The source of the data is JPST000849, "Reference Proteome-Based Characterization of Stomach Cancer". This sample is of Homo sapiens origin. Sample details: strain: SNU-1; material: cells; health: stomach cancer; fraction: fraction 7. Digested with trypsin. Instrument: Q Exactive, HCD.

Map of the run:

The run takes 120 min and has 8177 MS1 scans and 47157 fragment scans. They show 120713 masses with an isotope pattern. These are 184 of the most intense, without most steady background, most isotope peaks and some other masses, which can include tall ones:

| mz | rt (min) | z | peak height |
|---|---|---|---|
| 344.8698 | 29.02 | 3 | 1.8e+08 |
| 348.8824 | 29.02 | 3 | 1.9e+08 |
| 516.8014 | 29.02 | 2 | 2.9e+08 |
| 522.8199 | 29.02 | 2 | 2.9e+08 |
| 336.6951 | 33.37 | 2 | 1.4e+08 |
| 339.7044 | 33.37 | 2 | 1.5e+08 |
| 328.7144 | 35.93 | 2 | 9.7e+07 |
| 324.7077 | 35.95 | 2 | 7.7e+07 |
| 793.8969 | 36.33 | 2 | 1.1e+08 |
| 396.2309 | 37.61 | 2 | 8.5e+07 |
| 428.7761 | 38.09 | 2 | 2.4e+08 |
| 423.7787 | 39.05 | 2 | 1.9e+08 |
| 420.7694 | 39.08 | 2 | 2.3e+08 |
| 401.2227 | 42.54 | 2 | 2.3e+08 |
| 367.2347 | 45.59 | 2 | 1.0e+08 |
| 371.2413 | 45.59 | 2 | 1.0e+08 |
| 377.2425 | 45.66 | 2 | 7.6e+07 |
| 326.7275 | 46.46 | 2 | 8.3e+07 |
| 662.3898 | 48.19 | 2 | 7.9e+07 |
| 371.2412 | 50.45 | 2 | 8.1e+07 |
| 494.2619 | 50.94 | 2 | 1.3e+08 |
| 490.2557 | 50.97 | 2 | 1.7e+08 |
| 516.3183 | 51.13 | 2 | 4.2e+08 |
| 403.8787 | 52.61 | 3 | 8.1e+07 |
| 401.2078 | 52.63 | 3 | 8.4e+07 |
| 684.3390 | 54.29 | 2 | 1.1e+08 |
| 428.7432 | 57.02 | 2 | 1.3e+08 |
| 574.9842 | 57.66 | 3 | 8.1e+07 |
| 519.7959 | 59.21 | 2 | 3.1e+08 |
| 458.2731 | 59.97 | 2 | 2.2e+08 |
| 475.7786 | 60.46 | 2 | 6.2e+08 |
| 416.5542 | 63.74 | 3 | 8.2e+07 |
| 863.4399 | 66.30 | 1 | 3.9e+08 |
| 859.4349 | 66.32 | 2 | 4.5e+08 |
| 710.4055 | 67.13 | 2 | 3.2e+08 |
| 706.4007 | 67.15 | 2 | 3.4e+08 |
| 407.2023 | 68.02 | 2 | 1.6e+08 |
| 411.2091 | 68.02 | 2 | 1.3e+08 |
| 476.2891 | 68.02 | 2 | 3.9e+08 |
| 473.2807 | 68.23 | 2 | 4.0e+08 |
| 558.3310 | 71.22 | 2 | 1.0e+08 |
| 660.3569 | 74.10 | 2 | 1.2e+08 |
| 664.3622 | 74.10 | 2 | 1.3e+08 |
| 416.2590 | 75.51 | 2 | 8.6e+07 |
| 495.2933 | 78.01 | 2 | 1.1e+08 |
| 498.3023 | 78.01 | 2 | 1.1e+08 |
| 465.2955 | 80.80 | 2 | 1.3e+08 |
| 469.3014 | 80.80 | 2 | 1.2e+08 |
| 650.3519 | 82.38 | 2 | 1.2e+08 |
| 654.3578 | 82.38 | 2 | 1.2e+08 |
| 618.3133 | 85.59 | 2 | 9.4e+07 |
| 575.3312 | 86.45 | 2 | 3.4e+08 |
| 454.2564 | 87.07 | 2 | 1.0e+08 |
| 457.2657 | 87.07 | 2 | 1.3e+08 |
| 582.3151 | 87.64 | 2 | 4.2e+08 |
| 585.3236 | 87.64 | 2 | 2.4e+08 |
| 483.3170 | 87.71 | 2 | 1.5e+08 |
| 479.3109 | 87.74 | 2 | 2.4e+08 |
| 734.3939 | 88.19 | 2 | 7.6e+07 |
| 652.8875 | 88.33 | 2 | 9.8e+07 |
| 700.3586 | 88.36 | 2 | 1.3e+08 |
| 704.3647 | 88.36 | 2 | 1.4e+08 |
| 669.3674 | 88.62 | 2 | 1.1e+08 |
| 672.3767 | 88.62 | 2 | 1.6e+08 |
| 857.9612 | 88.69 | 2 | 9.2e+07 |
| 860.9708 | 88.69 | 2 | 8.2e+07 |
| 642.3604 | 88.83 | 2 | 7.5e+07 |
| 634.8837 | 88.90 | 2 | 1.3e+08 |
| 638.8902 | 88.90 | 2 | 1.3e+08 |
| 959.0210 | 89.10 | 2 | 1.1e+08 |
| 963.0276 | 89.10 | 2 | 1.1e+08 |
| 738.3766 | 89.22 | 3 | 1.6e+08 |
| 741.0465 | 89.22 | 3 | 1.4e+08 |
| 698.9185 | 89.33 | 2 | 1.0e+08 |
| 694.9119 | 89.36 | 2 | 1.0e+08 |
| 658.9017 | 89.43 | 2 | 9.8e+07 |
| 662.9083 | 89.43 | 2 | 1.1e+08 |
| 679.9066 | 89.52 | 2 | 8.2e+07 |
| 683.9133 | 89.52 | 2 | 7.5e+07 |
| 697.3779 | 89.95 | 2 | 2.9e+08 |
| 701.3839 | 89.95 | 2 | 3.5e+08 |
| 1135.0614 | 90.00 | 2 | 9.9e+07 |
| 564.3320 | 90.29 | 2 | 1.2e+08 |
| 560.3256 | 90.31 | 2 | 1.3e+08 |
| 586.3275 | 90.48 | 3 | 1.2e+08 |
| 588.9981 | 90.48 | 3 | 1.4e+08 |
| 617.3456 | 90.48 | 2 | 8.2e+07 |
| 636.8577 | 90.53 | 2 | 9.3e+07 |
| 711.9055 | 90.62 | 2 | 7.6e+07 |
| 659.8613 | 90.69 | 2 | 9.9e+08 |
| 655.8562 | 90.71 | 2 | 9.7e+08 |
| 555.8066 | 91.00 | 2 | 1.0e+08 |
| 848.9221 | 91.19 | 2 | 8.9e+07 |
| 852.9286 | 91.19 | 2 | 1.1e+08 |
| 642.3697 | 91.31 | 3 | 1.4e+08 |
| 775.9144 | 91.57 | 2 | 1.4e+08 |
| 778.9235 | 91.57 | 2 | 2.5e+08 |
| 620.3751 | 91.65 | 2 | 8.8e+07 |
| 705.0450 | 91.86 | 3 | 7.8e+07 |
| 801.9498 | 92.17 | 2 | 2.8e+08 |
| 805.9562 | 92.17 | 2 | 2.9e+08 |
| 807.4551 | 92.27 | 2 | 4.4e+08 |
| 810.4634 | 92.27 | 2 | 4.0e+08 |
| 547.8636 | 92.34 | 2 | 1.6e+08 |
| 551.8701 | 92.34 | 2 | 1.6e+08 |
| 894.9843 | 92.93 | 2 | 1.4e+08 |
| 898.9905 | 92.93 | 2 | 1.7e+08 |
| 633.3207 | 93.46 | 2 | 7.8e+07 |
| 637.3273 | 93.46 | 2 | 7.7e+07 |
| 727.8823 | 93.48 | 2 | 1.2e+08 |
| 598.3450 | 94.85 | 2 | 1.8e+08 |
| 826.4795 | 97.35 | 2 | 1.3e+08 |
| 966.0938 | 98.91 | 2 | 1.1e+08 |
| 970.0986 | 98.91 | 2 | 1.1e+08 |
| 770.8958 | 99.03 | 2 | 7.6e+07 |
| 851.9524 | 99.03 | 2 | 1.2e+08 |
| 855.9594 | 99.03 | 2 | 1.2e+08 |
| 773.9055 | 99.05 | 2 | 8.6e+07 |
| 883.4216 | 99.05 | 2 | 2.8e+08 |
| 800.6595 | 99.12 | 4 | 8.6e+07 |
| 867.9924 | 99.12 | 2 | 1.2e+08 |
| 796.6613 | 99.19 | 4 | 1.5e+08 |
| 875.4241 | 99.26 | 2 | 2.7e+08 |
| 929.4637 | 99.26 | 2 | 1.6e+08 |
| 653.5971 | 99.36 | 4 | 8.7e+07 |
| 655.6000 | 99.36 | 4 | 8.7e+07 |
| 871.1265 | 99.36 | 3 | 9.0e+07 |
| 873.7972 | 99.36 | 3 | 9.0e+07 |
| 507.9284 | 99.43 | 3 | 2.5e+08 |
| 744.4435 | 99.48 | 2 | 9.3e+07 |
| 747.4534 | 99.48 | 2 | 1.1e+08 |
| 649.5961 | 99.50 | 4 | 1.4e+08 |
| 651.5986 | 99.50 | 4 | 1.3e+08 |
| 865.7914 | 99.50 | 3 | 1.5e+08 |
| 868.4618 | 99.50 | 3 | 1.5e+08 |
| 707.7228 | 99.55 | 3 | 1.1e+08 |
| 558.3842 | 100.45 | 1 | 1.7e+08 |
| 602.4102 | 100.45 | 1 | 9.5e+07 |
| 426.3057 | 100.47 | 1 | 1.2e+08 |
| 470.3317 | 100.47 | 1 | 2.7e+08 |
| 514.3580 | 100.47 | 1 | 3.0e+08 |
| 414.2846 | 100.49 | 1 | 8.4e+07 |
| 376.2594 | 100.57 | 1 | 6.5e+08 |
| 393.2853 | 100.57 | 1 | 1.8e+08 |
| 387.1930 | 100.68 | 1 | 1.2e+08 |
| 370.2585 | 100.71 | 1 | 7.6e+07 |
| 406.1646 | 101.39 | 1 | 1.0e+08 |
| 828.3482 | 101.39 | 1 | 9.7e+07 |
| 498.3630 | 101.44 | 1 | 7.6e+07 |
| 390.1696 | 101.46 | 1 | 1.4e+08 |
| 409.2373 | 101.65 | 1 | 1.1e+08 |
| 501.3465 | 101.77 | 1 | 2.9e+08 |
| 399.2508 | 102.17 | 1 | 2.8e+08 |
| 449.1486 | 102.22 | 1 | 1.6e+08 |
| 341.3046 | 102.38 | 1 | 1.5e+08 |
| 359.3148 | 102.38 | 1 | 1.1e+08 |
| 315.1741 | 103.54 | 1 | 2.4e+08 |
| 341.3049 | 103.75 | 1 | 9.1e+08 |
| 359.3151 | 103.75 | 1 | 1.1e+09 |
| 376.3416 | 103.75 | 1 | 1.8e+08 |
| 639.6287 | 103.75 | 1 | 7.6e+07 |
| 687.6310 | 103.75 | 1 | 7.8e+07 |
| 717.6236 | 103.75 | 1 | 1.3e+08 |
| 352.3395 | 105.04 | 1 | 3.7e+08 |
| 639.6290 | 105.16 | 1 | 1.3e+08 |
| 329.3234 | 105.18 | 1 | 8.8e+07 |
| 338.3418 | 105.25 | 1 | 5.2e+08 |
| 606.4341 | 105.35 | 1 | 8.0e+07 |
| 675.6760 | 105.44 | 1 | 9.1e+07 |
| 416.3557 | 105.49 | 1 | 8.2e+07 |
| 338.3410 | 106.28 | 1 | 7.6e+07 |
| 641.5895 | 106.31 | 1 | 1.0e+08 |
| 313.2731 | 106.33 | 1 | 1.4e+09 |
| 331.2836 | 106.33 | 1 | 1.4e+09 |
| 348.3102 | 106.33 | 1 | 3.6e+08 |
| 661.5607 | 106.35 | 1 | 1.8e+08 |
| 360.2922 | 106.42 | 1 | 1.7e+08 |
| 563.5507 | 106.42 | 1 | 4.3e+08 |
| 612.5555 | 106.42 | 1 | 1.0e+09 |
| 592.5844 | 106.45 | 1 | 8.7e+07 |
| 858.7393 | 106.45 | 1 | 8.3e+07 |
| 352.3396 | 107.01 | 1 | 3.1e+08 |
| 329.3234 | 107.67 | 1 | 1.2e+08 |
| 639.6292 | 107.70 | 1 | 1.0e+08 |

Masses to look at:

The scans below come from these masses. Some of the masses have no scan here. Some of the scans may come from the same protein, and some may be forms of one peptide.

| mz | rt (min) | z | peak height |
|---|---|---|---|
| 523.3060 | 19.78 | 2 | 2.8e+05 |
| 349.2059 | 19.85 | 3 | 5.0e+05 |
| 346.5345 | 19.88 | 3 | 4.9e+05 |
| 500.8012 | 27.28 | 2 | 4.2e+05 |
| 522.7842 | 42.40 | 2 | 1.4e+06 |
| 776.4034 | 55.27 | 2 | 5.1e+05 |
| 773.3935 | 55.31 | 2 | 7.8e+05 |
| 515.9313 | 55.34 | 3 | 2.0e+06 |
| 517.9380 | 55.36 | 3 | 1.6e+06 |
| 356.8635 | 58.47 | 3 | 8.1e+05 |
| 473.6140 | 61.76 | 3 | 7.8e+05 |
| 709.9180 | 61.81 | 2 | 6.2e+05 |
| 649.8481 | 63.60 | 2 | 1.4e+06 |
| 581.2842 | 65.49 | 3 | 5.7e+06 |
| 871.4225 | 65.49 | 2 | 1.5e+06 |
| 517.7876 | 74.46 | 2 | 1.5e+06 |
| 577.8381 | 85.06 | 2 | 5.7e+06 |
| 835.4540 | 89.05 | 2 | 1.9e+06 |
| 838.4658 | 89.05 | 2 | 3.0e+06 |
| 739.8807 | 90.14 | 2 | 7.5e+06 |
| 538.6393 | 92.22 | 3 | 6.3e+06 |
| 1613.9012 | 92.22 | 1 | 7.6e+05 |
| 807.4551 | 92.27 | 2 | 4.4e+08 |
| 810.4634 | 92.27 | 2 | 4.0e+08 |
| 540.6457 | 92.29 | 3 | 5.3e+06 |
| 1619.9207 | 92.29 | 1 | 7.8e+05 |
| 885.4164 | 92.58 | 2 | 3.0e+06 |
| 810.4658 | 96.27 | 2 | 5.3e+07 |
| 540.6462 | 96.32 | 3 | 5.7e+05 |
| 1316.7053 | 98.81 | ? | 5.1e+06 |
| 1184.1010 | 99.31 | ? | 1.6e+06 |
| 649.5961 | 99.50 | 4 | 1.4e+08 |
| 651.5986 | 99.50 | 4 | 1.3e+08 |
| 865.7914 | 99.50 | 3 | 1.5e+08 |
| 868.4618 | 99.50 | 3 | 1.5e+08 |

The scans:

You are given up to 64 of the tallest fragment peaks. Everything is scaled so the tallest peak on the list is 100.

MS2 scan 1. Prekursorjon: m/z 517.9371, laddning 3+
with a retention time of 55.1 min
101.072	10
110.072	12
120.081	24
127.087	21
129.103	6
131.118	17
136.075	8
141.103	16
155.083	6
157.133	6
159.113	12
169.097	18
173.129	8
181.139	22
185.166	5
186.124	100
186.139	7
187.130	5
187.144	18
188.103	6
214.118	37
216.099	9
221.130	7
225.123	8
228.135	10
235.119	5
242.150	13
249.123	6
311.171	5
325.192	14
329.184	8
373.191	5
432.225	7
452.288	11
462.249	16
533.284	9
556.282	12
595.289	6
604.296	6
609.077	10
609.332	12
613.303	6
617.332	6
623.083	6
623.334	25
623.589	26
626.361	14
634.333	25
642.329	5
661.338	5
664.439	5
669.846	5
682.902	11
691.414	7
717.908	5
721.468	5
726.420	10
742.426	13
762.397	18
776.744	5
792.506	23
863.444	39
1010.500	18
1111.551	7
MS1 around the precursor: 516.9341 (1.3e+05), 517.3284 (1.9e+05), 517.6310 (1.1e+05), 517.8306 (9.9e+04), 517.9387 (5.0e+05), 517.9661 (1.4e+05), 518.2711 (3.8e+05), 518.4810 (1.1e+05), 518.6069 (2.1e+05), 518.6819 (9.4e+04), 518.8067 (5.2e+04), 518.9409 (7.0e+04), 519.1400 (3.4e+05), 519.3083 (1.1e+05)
What each peak is:
- y1, 181.139
- y3, 325.192
- y4, 462.249
- y5, 533.284
- y6, 634.333
- y7, 762.397
- y8, 863.444
- y8++, 432.225
- y9, 1010.500
- y10, 1111.551
- y10++, 556.282
- y11++, 613.303
- y12++, 669.846
- b2, 214.118
- y2-NH3, 221.130
- y7-NH3++, 373.191
- y11-H2O++, 604.296
- y12-NH3++, 661.338
- a2, 186.124
- int. NT-CO, 188.103
- int. NT, 216.099
- int. IN, 228.135
- int. TF, 249.123
- int. INT-H2O, 311.171
- int. INT, 329.184
- imm Q, 101.072
- imm H, 110.072
- imm F, 120.081
- a2 M+1, 187.130
Peptide call: NVINTFTQTAHSGR[Label:13C(6)]
Chance of being right: 99%

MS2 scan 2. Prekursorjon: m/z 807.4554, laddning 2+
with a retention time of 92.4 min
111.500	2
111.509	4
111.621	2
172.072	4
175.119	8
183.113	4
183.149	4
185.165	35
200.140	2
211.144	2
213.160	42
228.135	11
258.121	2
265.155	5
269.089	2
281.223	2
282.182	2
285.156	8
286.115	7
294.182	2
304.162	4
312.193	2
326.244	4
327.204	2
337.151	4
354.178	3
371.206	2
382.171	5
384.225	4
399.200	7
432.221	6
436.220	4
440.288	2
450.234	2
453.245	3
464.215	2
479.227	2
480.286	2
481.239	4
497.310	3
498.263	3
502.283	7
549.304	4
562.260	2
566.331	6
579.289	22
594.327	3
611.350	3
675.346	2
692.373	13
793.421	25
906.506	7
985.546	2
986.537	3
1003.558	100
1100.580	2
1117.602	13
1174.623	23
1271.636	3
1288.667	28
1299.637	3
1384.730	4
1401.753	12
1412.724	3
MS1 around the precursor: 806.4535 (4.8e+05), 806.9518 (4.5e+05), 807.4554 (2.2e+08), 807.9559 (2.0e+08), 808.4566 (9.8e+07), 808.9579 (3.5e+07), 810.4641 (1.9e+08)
What each peak is:
- y1, 175.119
- y2, 304.162
- y3, 432.221
- y4, 579.289
- y5, 692.373
- y6, 793.421
- y7, 906.506
- y8, 1003.558
- y8++, 502.283
- y9, 1117.602
- y10, 1174.623
- y11, 1288.667
- y12, 1401.753
- b2, 213.160
- b3, 326.244
- b4, 440.288
- b5, 497.310
- b6, 611.350
- y4-NH3, 562.260
- y5-NH3, 675.346
- y8-H2O, 985.546
- y8-NH3, 986.537
- y9-NH3, 1100.580
- y11-NH3, 1271.636
- y12-NH3, 1384.730
- b5-NH3, 480.286
- b6-NH3, 594.327
- a2, 185.165
- int. NG, 172.072
- int. PI-CO, 183.149
- int. IN-CO, 200.140
- int. PI, 211.144
- int. IN, 228.135
- int. ING, 285.156
- int. NGN, 286.115
- int. PIT-H2O, 294.182
- int. PIT, 312.193
- int. VIN, 327.204
- int. VING, 384.225
- int. INGN, 399.200
Peptide call: LVINGNPITIFQER
Chance of being right: 99%

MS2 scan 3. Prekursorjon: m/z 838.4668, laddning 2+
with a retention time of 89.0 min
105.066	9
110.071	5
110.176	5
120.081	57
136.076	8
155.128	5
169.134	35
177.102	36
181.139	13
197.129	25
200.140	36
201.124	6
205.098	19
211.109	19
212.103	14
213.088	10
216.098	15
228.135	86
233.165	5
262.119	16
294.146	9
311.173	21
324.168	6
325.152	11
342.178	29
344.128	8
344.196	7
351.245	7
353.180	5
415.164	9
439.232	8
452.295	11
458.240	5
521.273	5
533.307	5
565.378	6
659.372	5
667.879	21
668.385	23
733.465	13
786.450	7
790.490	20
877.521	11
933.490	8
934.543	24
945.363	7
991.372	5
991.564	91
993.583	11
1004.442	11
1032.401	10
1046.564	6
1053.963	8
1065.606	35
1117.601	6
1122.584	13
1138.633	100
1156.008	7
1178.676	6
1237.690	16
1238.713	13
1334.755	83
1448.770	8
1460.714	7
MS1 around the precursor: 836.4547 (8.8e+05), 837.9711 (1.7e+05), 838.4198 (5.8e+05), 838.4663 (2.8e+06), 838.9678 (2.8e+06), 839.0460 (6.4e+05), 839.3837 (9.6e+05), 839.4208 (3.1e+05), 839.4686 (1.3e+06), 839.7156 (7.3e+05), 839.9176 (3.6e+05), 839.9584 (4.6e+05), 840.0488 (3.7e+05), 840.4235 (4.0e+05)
What each peak is:
- y1, 181.139
- y3, 351.245
- y4, 452.295
- y5, 565.378
- y7, 733.465
- y8, 790.490
- y9, 877.521
- y10, 934.543
- y11, 991.564
- y12, 1138.633
- y14, 1334.755
- y14++, 667.879
- b2, 228.135
- b3, 342.178
- b4, 439.232
- y14-NH3++, 659.372
- b2-NH3, 211.109
- b3-H2O, 324.168
- b3-NH3, 325.152
- b5-NH3, 521.273
- a2, 200.140
- int. PV-CO, 169.134
- int. FG-CO, 177.102
- int. PV, 197.129
- int. FG, 205.098
- int. NP, 212.103
- int. FGG, 262.119
- int. NPV, 311.173
- int. PVF, 344.196
- int. NPVF, 458.240
- imm F, 120.081
- y14++ M+1, 668.385
Peptide call: NLNPVFGGSGPALTGLR[Label:13C(6)]
Chance of being right: 99%

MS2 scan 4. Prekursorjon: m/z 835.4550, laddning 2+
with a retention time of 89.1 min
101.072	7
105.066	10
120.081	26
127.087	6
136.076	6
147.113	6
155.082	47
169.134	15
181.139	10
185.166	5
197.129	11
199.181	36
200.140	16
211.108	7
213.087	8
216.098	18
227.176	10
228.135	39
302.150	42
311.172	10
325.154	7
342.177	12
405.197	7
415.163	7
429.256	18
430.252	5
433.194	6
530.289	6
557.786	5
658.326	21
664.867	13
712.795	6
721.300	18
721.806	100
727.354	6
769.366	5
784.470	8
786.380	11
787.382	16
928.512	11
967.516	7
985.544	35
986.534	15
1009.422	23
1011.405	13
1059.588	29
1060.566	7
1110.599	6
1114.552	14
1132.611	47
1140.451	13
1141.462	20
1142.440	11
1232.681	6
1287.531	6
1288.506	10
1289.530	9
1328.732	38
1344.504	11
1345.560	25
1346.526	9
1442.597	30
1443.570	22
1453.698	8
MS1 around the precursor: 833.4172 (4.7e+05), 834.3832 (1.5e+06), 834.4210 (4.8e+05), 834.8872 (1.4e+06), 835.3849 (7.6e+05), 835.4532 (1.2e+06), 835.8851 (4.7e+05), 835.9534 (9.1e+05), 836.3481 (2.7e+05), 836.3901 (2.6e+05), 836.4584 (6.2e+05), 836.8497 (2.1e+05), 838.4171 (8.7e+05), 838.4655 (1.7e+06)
Relative to scan 3, the neutral mass is about 6.02 Da lighter. Shared peaks include scan 3's b2 and b3. Moved by the same mass: that scan's y8 to 784.470, y10 to 928.512, y11 to 985.544, y12 to 1132.611, y14 to 1328.732.
What each peak is:
- y8, 784.470
- y10, 928.512
- y11, 985.544
- y12, 1132.611
- y14, 1328.732
- y14++, 664.867
- b2, 228.135
- b3, 342.177
- b2-NH3, 211.108
- b3-NH3, 325.154
- a2, 200.140
- int. NPV, 311.172
- imm F, 120.081
Peptide call: NLNPVFGGSGPALTGLR
Chance of being right: 90%

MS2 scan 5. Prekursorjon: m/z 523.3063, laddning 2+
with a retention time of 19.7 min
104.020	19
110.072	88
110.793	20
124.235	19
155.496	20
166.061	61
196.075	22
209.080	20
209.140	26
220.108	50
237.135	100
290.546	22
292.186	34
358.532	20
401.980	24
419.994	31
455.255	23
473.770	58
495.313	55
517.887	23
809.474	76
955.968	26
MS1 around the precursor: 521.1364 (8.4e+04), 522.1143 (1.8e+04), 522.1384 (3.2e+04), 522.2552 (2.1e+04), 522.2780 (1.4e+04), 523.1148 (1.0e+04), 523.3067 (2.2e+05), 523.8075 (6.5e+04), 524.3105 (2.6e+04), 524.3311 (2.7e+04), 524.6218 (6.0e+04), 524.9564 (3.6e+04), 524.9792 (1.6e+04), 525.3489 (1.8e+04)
What each peak is:
- y2, 292.186
- y3, 455.255
- y7, 809.474
- y8++, 473.770
- b2, 237.135
- a2, 209.140
- imm H, 110.072
Peptide call: VHAALVYHK[Label:13C(6)15N(2)]
Chance of being right: 99%

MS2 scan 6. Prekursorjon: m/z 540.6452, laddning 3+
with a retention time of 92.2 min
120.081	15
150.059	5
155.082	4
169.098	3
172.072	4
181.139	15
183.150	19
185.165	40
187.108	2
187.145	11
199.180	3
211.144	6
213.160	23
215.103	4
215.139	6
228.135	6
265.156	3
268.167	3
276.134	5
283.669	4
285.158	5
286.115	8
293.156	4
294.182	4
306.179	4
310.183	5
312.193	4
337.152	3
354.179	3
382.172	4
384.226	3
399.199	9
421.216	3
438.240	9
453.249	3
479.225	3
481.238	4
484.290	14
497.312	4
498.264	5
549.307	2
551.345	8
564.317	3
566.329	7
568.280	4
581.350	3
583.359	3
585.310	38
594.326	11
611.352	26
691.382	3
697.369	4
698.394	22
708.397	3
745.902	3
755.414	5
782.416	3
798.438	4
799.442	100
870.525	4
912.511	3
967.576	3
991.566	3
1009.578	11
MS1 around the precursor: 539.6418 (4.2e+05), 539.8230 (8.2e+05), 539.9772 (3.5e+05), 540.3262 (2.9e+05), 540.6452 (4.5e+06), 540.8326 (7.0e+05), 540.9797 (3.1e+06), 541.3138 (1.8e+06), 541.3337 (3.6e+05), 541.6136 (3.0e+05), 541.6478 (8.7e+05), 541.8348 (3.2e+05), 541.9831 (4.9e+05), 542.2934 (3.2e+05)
Relative to scan 2, the neutral mass is about 6.02 Da heavier. Recurring here: that scan's b2, b5 and b6. Shifted by that mass: scan 2's y1 to 181.139, y2 to 310.183, y3 to 438.240, y4 to 585.310, y5 to 698.394.
What each peak is:
- y1, 181.139
- y2, 310.183
- y3, 438.240
- y4, 585.310
- y4++, 293.156
- y5, 698.394
- y6, 799.442
- y8, 1009.578
- b2, 213.160
- b5, 497.312
- b6, 611.352
- b7, 708.397
- y3-NH3, 421.216
- y4-NH3, 568.280
- y6-NH3, 782.416
- y8-H2O, 991.566
- b6-NH3, 594.326
- b7-NH3, 691.382
- a2, 185.165
- a6, 583.359
- int. NG, 172.072
- int. PI-CO, 183.150
- int. IT-CO, 187.145
- int. PI, 211.144
- int. IT, 215.139
- int. IN, 228.135
- int. FQ, 276.134
- int. ING, 285.158
- int. NGN, 286.115
- int. PIT-H2O, 294.182
- int. PIT, 312.193
- int. VING, 384.226
- int. INGN, 399.199
- imm F, 120.081
Peptide call: LVINGNPITIFQER[Label:13C(6)]
Chance of being right: 99%

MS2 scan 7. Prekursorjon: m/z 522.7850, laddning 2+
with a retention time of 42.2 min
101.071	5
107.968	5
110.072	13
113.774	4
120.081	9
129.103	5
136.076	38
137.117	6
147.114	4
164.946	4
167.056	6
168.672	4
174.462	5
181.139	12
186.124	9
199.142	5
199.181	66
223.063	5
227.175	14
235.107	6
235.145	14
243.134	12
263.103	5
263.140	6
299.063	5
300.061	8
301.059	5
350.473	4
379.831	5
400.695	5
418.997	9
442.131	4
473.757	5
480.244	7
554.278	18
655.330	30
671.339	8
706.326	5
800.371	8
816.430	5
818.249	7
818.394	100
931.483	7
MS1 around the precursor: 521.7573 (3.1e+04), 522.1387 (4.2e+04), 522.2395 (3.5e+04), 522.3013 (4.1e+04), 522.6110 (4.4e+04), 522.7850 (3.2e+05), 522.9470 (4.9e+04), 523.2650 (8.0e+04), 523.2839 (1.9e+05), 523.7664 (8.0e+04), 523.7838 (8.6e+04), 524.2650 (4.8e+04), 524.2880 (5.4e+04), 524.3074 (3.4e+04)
What each peak is:
- y1, 181.139
- y5, 554.278
- y6, 655.330
- y7, 818.394
- y8, 931.483
- b2, 227.175
- y7-H2O++, 400.695
- a2, 199.181
- imm Y, 136.076
Peptide call: LIYTGNMAR[Label:13C(6)]
Chance of being right: 99%

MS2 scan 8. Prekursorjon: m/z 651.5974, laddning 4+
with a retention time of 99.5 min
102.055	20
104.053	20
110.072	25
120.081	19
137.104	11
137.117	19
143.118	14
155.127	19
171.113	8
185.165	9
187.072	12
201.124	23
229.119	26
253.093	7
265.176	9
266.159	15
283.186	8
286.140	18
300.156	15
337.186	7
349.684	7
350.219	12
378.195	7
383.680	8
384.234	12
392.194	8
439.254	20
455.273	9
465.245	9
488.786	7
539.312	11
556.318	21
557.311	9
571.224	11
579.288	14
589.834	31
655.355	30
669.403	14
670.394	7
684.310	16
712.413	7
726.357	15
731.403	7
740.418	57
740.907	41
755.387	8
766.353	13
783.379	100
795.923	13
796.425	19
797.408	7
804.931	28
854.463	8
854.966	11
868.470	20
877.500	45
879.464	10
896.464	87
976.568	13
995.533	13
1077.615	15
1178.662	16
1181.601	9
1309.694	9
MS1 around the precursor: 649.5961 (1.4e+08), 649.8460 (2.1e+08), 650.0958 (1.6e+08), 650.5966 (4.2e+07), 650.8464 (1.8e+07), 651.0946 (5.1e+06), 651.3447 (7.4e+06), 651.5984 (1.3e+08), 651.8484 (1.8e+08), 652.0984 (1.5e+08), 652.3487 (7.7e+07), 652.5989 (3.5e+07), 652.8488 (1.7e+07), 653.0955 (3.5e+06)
What each peak is:
- y1, 155.127
- y2, 283.186
- y3, 384.234
- y4, 455.273
- y5, 556.318
- y6, 669.403
- y8, 877.500
- y8++, 439.254
- y9, 976.568
- y9++, 488.786
- y10, 1077.615
- y10++, 539.312
- y11, 1178.662
- y11++, 589.834
- y12, 1309.694
- y12++, 655.355
- y15++, 804.931
- y16++, 854.463
- b3, 350.219
- b4, 465.245
- b5, 579.288
- b6, 726.357
- b7, 783.379
- b7++, 392.194
- b8, 896.464
- b9, 995.533
- b11, 1181.601
- y1-H2O, 137.117
- y2-H2O, 265.176
- y2-NH3, 266.159
- y14-H2O++, 731.403
- y15-H2O++, 795.923
- b7-NH3, 766.353
- b7-NH3++, 383.680
- a2, 185.165
- a7, 755.387
- prec+++, 868.470
- int. GI-CO, 143.118
- int. GI, 171.113
- int. EG, 187.072
- int. TV, 201.124
- int. VE, 229.119
- int. HD, 253.093
- int. VEG, 286.140
- int. EGL, 300.156
- imm E, 102.055
- imm M, 104.053
- imm H, 110.072
- imm F, 120.081
- y15-H2O++ M+1, 796.425
- y16++ M+1, 854.966
Peptide call: VIHDNFGIVEGLMTTVHAITATQK[Label:13C(6)15N(2)]
Chance of being right: 99%

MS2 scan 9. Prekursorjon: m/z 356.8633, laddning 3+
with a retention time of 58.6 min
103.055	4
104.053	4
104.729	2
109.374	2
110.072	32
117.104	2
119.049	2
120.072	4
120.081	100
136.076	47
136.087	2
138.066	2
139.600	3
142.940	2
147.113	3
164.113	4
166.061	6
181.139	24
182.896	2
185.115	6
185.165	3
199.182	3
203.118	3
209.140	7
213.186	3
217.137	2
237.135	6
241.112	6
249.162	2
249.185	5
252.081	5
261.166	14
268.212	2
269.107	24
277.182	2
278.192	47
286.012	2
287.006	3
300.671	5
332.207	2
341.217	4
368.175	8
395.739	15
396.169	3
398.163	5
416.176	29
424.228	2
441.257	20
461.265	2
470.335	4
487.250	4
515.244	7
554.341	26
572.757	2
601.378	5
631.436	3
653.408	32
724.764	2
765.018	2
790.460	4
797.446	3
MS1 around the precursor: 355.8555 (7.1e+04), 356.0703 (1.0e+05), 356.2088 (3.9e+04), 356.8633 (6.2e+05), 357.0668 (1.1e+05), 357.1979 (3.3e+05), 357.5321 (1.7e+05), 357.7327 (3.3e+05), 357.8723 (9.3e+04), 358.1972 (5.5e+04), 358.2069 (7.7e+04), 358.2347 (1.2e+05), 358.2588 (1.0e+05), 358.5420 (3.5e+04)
What each peak is:
- y1, 181.139
- y2, 278.192
- y2++, 139.600
- y3, 441.257
- y4, 554.341
- y5, 653.408
- y6, 790.460
- y6++, 395.739
- y7++, 461.265
- b3, 416.176
- b4, 515.244
- y1-NH3, 164.113
- y2-NH3, 261.166
- y3-NH3, 424.228
- b3-H2O, 398.163
- a4, 487.250
- int. HV-CO, 209.140
- int. HV, 237.135
- int. MH-CO, 241.112
- int. MH, 269.107
- int. MHV, 368.175
- imm M, 104.053
- imm H, 110.072
- imm F, 120.081
- imm Y, 136.076
Peptide call: FMHVLYPR[Label:13C(6)]
Chance of being right: 99%

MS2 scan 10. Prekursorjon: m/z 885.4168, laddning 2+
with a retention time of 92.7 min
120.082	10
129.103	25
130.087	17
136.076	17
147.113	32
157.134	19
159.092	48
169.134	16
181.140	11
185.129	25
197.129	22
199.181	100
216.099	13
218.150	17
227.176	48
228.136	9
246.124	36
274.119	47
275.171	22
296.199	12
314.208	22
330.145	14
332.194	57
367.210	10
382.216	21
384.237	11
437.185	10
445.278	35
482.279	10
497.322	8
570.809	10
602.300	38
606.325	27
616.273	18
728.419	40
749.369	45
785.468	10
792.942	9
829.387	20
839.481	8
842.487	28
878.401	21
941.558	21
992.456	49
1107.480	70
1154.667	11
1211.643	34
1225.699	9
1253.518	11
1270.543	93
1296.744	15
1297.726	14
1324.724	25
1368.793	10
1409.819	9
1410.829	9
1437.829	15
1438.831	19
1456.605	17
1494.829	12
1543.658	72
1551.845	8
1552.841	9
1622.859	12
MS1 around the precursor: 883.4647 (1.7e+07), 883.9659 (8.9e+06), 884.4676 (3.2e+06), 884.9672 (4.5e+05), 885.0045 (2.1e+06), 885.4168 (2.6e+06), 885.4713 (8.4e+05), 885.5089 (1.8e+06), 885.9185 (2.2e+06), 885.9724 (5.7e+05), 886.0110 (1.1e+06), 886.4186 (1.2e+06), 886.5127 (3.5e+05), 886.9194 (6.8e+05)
What each peak is:
- y1, 181.140
- y3, 382.216
- y5, 602.300
- y6, 749.369
- y8, 992.456
- y9, 1107.480
- y10, 1270.543
- y12, 1543.658
- b2, 227.176
- b3, 314.208
- y10-NH3, 1253.518
- b3-H2O, 296.199
- b4-H2O, 482.279
- a2, 199.181
- int. SW-CO, 246.124
- int. SW, 274.119
- int. SWY, 437.185
- imm F, 120.082
- imm Y, 136.076
- imm W, 159.092
Peptide call: LISWYDNEFGYSNR[Label:13C(6)]
Chance of being right: 99%

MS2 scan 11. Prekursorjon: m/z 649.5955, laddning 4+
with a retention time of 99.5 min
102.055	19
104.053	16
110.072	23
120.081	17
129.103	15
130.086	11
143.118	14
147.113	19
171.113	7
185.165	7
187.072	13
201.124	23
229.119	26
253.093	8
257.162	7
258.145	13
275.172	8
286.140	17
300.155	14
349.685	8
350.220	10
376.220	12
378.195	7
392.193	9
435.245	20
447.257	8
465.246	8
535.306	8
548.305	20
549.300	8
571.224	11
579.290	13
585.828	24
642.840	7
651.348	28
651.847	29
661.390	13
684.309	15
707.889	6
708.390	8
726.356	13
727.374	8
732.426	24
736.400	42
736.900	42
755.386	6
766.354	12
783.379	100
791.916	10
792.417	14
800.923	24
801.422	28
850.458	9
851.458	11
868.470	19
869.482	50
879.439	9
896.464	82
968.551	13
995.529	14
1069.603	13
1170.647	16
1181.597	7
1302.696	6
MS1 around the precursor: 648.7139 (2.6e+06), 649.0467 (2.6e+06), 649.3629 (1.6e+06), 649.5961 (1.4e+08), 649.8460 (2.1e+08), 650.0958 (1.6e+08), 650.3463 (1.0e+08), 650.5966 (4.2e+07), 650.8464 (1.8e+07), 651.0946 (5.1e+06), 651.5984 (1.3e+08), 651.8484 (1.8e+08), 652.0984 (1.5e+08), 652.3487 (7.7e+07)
Against scan 8, the neutral mass is about 8.01 Da lighter. Recurring here: that scan's b4, b5, b6, b7, b7++, b8, b9 and b11. Shifted by that mass: that scan's y2 to 275.172, y3 to 376.220, y4 to 447.257, y5 to 548.305, y6 to 661.390.
What each peak is:
- y1, 147.113
- y2, 275.172
- y3, 376.220
- y4, 447.257
- y5, 548.305
- y6, 661.390
- y7, 732.426
- y8, 869.482
- y8++, 435.245
- y9, 968.551
- y10, 1069.603
- y10++, 535.306
- y11, 1170.647
- y11++, 585.828
- y12++, 651.348
- y13++, 707.889
- y14++, 736.400
- y15++, 800.923
- y16++, 850.458
- b3, 350.220
- b4, 465.246
- b5, 579.290
- b6, 726.356
- b7, 783.379
- b7++, 392.193
- b8, 896.464
- b9, 995.529
- b11, 1181.597
- y1-H2O, 129.103
- y1-NH3, 130.086
- y2-H2O, 257.162
- y2-NH3, 258.145
- y12-NH3++, 642.840
- y15-H2O++, 791.916
- y15-NH3++, 792.417
- b7-NH3, 766.354
- b8-NH3, 879.439
- a2, 185.165
- a7, 755.386
- a8, 868.470
- int. GI-CO, 143.118
- int. GI, 171.113
- int. EG, 187.072
- int. TV, 201.124
- int. VE, 229.119
- int. HD, 253.093
- int. VEG, 286.140
- int. EGL, 300.155
- imm E, 102.055
- imm M, 104.053
- imm H, 110.072
- imm F, 120.081
- y12++ M+1, 651.847
- y13++ M+1, 708.390
- y14++ M+1, 736.900
- y15++ M+1, 801.422
Peptide call: VIHDNFGIVEGLMTTVHAITATQK
Chance of being right: 99%

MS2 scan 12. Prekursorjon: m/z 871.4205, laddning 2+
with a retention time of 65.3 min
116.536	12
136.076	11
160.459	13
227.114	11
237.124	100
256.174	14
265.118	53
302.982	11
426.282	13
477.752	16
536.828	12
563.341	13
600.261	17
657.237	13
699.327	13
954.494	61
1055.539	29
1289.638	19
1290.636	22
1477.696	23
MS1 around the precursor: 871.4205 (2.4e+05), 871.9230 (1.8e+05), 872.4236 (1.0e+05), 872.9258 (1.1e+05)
What each peak is:
- y2, 256.174
- y4, 426.282
- y5, 563.341
- y8, 954.494
- y8++, 477.752
- y9, 1055.539
- y11, 1289.638
- y13, 1477.696
- b2, 265.118
- a2, 237.124
- int. PMYHA, 600.261
- int. PMYHAV, 699.327
- imm Y, 136.076
- y11 M+1, 1290.636
Peptide call: TYSTSFTPMYHAVTK[Label:13C(6)15N(2)]
Chance of being right: 99%

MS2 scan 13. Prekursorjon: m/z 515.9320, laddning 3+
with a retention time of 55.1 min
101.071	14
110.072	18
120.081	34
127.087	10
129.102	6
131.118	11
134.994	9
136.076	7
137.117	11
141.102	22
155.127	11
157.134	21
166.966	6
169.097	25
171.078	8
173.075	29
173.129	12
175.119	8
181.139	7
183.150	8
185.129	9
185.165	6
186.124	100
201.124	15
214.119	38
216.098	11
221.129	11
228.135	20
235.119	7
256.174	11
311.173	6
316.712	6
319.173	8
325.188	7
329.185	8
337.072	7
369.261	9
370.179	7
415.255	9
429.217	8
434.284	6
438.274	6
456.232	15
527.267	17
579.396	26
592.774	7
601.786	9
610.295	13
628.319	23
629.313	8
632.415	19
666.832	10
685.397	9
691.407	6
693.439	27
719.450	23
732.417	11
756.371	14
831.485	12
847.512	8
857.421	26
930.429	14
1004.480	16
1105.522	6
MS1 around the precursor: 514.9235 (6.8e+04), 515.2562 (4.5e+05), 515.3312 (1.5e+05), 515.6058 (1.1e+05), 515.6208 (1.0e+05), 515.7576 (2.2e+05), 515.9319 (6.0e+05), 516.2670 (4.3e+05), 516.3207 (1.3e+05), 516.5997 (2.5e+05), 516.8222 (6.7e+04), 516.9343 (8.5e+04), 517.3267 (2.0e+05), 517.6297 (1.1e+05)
Compared with scan 1, this peptide measures about 6.02 Da lighter. The peaks in common include that scan's b2. Shifted by that mass: that scan's y1 to 175.119, y3 to 319.173, y4 to 456.232, y5 to 527.267, y6 to 628.319.
What each peak is:
- y1, 175.119
- y3, 319.173
- y4, 456.232
- y5, 527.267
- y6, 628.319
- y7, 756.371
- y8, 857.421
- y8++, 429.217
- y9, 1004.480
- y10, 1105.522
- y11++, 610.295
- y12++, 666.832
- b2, 214.119
- y7-NH3++, 370.179
- y11-NH3++, 601.786
- a2, 186.124
- int. NT, 216.098
- int. IN, 228.135
- int. INT-H2O, 311.173
- int. INT, 329.185
- imm Q, 101.071
- imm H, 110.072
- imm F, 120.081
Peptide call: NVINTFTQTAHSGR
Chance of being right: 99%

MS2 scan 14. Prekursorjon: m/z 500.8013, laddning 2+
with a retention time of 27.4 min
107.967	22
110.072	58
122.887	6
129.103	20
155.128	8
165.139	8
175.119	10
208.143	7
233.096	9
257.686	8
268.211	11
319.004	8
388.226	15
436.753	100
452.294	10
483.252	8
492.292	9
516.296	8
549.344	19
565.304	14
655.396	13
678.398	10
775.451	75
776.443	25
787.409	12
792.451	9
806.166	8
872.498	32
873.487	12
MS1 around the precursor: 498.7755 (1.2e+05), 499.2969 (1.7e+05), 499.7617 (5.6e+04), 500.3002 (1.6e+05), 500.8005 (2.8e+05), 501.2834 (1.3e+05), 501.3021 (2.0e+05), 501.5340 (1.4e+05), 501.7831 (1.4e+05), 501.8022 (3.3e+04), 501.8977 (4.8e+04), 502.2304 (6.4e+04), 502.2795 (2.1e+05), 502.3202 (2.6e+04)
What each peak is:
- y1, 175.119
- y4, 565.304
- y5, 678.398
- y6, 775.451
- y6++, 388.226
- y7, 872.498
- y7++, 436.753
- b2-H2O, 208.143
- prec-NH3++, 492.292
Peptide call: KPPIQYVR
Chance of being right: 98%

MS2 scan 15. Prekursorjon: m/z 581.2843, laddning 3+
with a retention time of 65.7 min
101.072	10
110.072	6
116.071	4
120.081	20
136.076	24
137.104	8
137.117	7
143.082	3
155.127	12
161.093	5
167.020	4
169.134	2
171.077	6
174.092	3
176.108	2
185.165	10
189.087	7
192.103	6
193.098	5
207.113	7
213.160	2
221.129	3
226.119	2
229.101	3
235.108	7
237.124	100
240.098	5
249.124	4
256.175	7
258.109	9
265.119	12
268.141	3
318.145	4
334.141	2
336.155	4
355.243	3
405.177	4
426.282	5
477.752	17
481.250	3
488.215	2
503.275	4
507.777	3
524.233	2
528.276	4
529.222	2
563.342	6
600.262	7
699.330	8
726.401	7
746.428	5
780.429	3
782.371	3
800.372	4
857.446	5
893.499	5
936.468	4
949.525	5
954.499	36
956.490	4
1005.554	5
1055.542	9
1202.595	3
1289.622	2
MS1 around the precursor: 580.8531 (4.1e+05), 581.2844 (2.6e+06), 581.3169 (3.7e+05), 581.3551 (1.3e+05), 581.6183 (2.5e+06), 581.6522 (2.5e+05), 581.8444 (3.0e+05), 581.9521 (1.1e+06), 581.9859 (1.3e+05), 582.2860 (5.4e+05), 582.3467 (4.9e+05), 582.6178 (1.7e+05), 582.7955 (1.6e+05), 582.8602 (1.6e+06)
Same neutral mass as scan 12, at another charge and at about the same time. The peaks in common include scan 12's b2, y2, y4, y5, y8, y8++ and y9.
What each peak is:
- y1, 155.127
- y2, 256.175
- y3, 355.243
- y4, 426.282
- y5, 563.342
- y6, 726.401
- y7, 857.446
- y8, 954.499
- y8++, 477.752
- y9, 1055.542
- y9++, 528.276
- b2, 265.119
- y1-H2O, 137.117
- b3-H2O, 334.141
- a2, 237.124
- int. ST-CO, 161.093
- int. ST-H2O, 171.077
- int. ST, 189.087
- int. SF-CO, 207.113
- int. FT-CO, 221.129
- int. PM, 229.101
- int. SF, 235.108
- int. FT, 249.124
- int. TSF-H2O, 318.145
- int. TSF, 336.155
- int. PMYH, 529.222
- int. PMYHA, 600.262
- int. PMYHAV, 699.330
- imm H, 110.072
- imm F, 120.081
- imm Y, 136.076
Peptide call: TYSTSFTPMYHAVTK[Label:13C(6)15N(2)]
Chance of being right: 99%

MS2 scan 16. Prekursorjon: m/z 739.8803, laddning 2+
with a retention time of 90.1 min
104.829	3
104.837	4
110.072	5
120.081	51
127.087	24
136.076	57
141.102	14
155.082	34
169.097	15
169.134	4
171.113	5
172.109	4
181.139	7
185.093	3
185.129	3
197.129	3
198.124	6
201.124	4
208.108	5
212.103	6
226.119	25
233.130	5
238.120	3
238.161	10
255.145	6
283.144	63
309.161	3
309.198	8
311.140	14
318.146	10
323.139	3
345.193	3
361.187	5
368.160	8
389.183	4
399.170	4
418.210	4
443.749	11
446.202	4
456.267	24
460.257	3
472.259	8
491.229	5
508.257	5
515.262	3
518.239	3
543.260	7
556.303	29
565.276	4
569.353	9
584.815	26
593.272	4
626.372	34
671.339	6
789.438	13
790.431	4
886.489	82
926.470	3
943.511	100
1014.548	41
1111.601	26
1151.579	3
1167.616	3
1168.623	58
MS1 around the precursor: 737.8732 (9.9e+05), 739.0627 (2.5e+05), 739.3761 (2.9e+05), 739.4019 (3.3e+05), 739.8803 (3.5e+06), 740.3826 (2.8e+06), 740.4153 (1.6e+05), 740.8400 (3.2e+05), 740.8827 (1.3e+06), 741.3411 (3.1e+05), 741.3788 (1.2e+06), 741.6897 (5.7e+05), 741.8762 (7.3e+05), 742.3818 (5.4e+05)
What each peak is:
- y1, 181.139
- y2, 238.161
- y3, 309.198
- y4, 456.267
- y5, 569.353
- y6, 626.372
- y7, 789.438
- y8, 886.489
- y8++, 443.749
- y9, 943.511
- y9++, 472.259
- y10, 1014.548
- y11, 1111.601
- y11++, 556.303
- y12, 1168.623
- y12++, 584.815
- b2, 311.140
- b3, 368.160
- b6, 593.272
- b5-H2O, 518.239
- a2, 283.144
- a6, 565.276
- int. GP-CO, 127.087
- int. PA-CO, 141.102
- int. GP, 155.082
- int. PA, 169.097
- int. GI, 171.113
- int. GPA, 226.119
- int. YGP, 318.146
- int. YGPA, 389.183
- int. PAGPYG, 543.260
- imm F, 120.081
- imm Y, 136.076
Peptide call: FYGPAGPYGIFAGR[Label:13C(6)]
Chance of being right: 99%

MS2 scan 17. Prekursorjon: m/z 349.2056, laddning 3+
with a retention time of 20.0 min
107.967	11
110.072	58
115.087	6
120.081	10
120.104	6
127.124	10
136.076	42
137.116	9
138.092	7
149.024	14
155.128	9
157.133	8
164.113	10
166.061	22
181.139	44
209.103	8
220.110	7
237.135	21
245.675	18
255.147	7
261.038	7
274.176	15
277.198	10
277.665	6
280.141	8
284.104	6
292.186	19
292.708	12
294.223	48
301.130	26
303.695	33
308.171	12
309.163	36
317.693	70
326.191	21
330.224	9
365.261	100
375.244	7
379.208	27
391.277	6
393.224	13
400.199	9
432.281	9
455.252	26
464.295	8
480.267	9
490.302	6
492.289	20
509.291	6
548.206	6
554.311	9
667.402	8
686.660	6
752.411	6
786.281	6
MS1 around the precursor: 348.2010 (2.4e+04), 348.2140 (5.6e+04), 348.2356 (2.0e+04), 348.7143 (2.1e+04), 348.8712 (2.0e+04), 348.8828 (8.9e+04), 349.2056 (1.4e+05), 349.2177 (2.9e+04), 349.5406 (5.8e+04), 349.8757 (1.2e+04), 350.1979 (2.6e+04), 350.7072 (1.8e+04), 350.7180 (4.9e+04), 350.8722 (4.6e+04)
Same neutral mass as scan 5, at another charge and at about the same time. The peaks in common include that scan's b2, y2 and y3.
What each peak is:
- y1, 155.128
- y2, 292.186
- y3, 455.252
- y4, 554.311
- y4++, 277.665
- y5, 667.402
- b2, 237.135
- b3, 308.171
- b4, 379.208
- b5, 492.289
- y1-H2O, 137.116
- y2-H2O, 274.176
- a5, 464.295
- int. HAA, 280.141
- int. HAAL, 393.224
- int. VYH, 400.199
- imm H, 110.072
- imm Y, 136.076
Peptide call: VHAALVYHK[Label:13C(6)15N(2)]
Chance of being right: 99%

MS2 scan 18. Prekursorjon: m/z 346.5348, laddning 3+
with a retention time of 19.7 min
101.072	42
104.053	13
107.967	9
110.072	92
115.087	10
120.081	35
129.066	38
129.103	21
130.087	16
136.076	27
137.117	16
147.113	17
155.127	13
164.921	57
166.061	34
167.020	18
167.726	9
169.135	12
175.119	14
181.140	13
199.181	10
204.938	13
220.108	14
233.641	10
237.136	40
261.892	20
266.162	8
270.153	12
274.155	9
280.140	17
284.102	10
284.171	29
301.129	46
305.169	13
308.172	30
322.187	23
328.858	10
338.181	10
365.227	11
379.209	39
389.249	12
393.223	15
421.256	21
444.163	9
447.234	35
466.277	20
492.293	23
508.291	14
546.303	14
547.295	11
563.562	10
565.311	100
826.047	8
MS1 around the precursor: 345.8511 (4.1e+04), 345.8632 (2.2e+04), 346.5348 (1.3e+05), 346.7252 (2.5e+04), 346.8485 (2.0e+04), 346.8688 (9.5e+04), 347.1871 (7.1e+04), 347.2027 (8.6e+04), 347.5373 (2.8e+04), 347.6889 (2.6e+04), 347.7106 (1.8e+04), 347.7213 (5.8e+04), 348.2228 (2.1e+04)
Against scan 17, this peptide measures about 8.01 Da lighter. Shared peaks include scan 17's b2, b3, b4 and b5. Moved by the same mass: scan 17's y1 to 147.113, y2 to 284.171, y3 to 447.234, y4 to 546.303.
What each peak is:
- y1, 147.113
- y2, 284.171
- y3, 447.234
- y4, 546.303
- b2, 237.136
- b3, 308.172
- b4, 379.209
- b5, 492.293
- y1-H2O, 129.103
- y1-NH3, 130.087
- y2-H2O, 266.162
- int. HAA, 280.140
- int. HAAL, 393.223
- imm H, 110.072
- imm Y, 136.076
Peptide call: VHAALVYHK
Chance of being right: 99%

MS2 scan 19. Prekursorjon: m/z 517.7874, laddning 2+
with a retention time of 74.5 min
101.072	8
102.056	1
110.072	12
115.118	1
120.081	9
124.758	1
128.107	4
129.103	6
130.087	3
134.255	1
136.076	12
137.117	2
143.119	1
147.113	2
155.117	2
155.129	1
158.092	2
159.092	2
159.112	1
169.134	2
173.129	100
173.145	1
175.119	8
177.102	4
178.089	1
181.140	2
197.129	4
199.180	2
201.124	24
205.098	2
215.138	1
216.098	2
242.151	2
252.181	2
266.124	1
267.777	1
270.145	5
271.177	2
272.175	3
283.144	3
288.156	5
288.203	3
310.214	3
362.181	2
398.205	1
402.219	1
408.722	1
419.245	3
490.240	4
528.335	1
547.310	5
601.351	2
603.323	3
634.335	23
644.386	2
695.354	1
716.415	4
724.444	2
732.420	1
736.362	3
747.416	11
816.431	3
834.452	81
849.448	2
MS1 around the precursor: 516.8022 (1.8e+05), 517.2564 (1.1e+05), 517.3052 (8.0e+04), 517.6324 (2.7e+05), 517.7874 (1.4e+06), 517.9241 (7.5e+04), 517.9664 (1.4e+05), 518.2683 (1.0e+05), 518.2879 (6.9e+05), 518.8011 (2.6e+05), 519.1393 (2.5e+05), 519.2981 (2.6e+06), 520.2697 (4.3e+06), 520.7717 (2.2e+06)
What each peak is:
- y1, 175.119
- y2, 288.203
- y3, 419.245
- y5, 634.335
- y6, 747.416
- y7, 834.452
- b2, 201.124
- b3, 288.156
- y1-NH3, 158.092
- y2-NH3, 271.177
- y3-NH3, 402.219
- y7-H2O++, 408.722
- b3-H2O, 270.145
- a2, 173.129
- int. SQ, 216.098
- imm Q, 101.072
Peptide call: TVSLSQMLR
Chance of being right: 99%

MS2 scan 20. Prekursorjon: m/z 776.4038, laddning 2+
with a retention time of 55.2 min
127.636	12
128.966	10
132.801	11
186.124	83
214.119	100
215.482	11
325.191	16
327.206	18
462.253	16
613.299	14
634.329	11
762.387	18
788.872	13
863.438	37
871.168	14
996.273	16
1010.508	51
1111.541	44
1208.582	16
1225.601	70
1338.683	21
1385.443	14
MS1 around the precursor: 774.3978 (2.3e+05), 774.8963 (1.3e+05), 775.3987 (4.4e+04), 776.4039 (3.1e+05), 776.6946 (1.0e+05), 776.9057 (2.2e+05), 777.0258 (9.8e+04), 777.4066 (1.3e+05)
The same neutral mass as scan 1, in a different charge state and at about the same time. Shared peaks include scan 1's y3, y4, y6, y7, y8, y9, y10 and y11++.
What each peak is:
- y3, 325.191
- y4, 462.253
- y6, 634.329
- y7, 762.387
- y8, 863.438
- y9, 1010.508
- y10, 1111.541
- y11, 1225.601
- y11++, 613.299
- y12, 1338.683
- b2, 214.119
- b3, 327.206
- y11-NH3, 1208.582
- a2, 186.124
Peptide call: NVINTFTQTAHSGR[Label:13C(6)]
Chance of being right: 99%

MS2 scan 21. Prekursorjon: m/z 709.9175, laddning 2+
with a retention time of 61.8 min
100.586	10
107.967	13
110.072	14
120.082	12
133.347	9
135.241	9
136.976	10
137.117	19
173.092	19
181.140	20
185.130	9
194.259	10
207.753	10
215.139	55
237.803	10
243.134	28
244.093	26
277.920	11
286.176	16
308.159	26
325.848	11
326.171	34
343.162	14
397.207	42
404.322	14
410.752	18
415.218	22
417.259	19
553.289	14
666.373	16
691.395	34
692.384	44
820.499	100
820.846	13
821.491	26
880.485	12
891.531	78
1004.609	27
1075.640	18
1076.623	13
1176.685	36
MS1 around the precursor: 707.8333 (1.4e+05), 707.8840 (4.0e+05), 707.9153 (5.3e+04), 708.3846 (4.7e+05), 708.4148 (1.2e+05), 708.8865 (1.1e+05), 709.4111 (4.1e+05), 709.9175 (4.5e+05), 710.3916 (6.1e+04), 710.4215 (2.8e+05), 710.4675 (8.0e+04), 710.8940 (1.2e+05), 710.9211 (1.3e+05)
What each peak is:
- y3, 404.322
- y7, 820.499
- y7++, 410.752
- y8, 891.531
- y9, 1004.609
- y10, 1075.640
- y11, 1176.685
- b2, 243.134
- b4, 415.218
- y1-H2O, 137.117
- b3-H2O, 326.171
- b4-H2O, 397.207
- a2, 215.139
- int. TA, 173.092
- int. AL, 185.130
- int. ITA, 286.176
- int. PSTMK[Label:13C(6)15N(2)], 553.289
- int. PSTMK[Label:13C(6)15N(2)]I, 666.373
Peptide call: EITALAPSTMK[Label:13C(6)15N(2)]IK[Label:13C(6)15N(2)]
Chance of being right: 99%

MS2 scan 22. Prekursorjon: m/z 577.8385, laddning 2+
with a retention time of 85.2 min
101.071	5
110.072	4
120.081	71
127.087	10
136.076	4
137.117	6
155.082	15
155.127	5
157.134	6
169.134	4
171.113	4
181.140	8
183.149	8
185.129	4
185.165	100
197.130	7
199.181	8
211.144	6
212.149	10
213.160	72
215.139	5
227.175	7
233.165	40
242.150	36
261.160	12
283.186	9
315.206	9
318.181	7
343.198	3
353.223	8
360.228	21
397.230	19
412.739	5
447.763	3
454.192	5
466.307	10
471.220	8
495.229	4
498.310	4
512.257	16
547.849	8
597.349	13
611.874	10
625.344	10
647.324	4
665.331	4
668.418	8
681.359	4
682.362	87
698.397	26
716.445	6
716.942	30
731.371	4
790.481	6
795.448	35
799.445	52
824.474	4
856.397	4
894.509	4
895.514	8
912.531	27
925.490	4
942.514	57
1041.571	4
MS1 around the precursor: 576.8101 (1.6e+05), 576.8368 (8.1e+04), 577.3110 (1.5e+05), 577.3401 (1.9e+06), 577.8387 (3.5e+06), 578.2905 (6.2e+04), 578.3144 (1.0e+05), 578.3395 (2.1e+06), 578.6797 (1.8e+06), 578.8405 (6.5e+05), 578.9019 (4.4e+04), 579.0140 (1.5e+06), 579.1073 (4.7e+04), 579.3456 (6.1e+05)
What each peak is:
- y1, 155.127
- y2, 212.149
- y3, 283.186
- y4, 397.230
- y5, 512.257
- y6, 625.344
- y7, 682.362
- y8, 795.448
- y9, 942.514
- b2, 213.160
- b3, 360.228
- y1-H2O, 137.117
- y5-NH3, 495.229
- y7-NH3, 665.331
- y9-NH3, 925.490
- a2, 185.165
- int. LG, 171.113
- int. FL-CO, 233.165
- int. FL, 261.160
- int. FLG, 318.181
- imm F, 120.081
Peptide call: LVFLGLDNAGK[Label:13C(6)15N(2)]
Chance of being right: 99%

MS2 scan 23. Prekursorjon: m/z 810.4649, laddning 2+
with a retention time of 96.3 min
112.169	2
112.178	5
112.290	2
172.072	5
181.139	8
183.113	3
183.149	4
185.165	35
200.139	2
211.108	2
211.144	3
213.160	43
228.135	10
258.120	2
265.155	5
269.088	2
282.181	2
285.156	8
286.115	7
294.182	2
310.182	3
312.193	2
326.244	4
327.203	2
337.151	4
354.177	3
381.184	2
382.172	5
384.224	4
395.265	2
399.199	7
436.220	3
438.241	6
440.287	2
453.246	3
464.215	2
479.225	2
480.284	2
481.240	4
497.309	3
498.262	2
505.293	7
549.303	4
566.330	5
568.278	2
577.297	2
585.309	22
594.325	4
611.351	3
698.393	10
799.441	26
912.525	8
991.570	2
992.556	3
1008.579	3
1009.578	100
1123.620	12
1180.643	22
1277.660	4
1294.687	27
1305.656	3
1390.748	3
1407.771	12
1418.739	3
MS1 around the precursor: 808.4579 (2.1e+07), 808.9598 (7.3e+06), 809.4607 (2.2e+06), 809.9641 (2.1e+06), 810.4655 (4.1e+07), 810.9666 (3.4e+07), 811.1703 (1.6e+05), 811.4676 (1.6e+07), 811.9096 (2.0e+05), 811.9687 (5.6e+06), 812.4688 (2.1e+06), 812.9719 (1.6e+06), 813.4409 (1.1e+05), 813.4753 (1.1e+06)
Same neutral mass as scan 6, at another charge, but 4 min later. Shared peaks include that scan's b6, y1, y2, y3, y4, y5, y6 and y8.
What each peak is:
- y1, 181.139
- y2, 310.182
- y3, 438.241
- y4, 585.309
- y5, 698.393
- y6, 799.441
- y7, 912.525
- y8, 1009.578
- y8++, 505.293
- y9, 1123.620
- y10, 1180.643
- y11, 1294.687
- y12, 1407.771
- b2, 213.160
- b3, 326.244
- b4, 440.287
- b5, 497.309
- b6, 611.351
- y4-NH3, 568.278
- y8-H2O, 991.570
- y8-NH3, 992.556
- y11-NH3, 1277.660
- y12-NH3, 1390.748
- b5-NH3, 480.284
- b6-NH3, 594.325
- a2, 185.165
- int. NG, 172.072
- int. PI-CO, 183.149
- int. IN-CO, 200.139
- int. PI, 211.144
- int. IN, 228.135
- int. ING, 285.156
- int. NGN, 286.115
- int. PIT-H2O, 294.182
- int. PIT, 312.193
- int. VIN, 327.203
- int. VING, 384.224
- int. INGN, 399.199
Peptide call: LVINGNPITIFQER[Label:13C(6)]
Chance of being right: 99%

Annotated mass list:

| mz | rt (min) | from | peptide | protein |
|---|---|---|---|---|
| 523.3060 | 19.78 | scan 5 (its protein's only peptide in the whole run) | VHAALVYHK[Label:13C(6)15N(2)] | PPP1R8 (rests on one peptide) |
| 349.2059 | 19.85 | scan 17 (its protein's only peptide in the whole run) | VHAALVYHK[Label:13C(6)15N(2)] | PPP1R8 (rests on one peptide) |
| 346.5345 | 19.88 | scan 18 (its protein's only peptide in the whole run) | VHAALVYHK | PPP1R8 (rests on one peptide) |
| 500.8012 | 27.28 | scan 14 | KPPIQYVR | ZFP91 |
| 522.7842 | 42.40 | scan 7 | LIYTGNMAR[Label:13C(6)] | TMEM70 |
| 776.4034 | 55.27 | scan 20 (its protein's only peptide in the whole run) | NVINTFTQTAHSGR[Label:13C(6)] | FDXR (rests on one peptide) |
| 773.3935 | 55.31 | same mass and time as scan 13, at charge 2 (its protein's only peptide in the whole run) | NVINTFTQTAHSGR | FDXR (rests on one peptide) |
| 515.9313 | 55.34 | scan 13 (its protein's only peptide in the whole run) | NVINTFTQTAHSGR | FDXR (rests on one peptide) |
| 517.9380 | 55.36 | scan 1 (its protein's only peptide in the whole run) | NVINTFTQTAHSGR[Label:13C(6)] | FDXR (rests on one peptide) |
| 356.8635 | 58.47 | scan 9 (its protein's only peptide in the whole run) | FMHVLYPR[Label:13C(6)] | YIPF6 (rests on one peptide) |
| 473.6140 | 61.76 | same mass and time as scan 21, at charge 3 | EITALAPSTMK[Label:13C(6)15N(2)]IK[Label:13C(6)15N(2)] | ACTG1 (or a close relative) |
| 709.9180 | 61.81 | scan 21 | EITALAPSTMK[Label:13C(6)15N(2)]IK[Label:13C(6)15N(2)] | ACTG1 (or a close relative) |
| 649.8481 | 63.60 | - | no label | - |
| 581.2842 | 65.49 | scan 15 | TYSTSFTPMYHAVTK[Label:13C(6)15N(2)] | GSR |
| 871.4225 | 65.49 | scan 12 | TYSTSFTPMYHAVTK[Label:13C(6)15N(2)] | GSR |
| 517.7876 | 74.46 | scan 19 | TVSLSQMLR | FAM114A1 |
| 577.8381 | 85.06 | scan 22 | LVFLGLDNAGK[Label:13C(6)15N(2)] | SAR1A (or a close relative) |
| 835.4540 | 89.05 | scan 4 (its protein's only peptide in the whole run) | NLNPVFGGSGPALTGLR | USP8 (rests on one peptide) |
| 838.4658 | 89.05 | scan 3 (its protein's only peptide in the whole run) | NLNPVFGGSGPALTGLR[Label:13C(6)] | USP8 (rests on one peptide) |
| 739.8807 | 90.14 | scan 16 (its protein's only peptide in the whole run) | FYGPAGPYGIFAGR[Label:13C(6)] | PGRMC2 (rests on one peptide) |
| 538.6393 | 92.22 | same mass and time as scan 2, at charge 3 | LVINGNPITIFQER | GAPDH |
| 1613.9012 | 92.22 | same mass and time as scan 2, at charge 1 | LVINGNPITIFQER | GAPDH |
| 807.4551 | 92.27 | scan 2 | LVINGNPITIFQER | GAPDH |
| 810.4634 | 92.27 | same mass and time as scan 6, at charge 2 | LVINGNPITIFQER[Label:13C(6)] | GAPDH |
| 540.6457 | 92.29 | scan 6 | LVINGNPITIFQER[Label:13C(6)] | GAPDH |
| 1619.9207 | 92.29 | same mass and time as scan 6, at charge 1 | LVINGNPITIFQER[Label:13C(6)] | GAPDH |
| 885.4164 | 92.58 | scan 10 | LISWYDNEFGYSNR[Label:13C(6)] | GAPDH |
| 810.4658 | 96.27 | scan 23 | LVINGNPITIFQER[Label:13C(6)] | GAPDH |
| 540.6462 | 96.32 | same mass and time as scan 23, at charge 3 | LVINGNPITIFQER[Label:13C(6)] | GAPDH |
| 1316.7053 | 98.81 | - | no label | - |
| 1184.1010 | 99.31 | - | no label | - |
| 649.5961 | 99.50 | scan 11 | VIHDNFGIVEGLMTTVHAITATQK | GAPDH |
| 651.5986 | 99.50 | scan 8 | VIHDNFGIVEGLMTTVHAITATQK[Label:13C(6)15N(2)] | GAPDH |
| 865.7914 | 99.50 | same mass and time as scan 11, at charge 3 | VIHDNFGIVEGLMTTVHAITATQK | GAPDH |
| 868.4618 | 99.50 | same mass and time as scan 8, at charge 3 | VIHDNFGIVEGLMTTVHAITATQK[Label:13C(6)15N(2)] | GAPDH |

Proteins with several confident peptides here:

- Scans 2, 6, 8, 10, 11 and 23: 3 peptides of Glyceraldehyde-3-phosphate dehydrogenase (GAPDH, P04406). These scans cover residues 67-80, 163-186 and 310-323 of its 335 residues.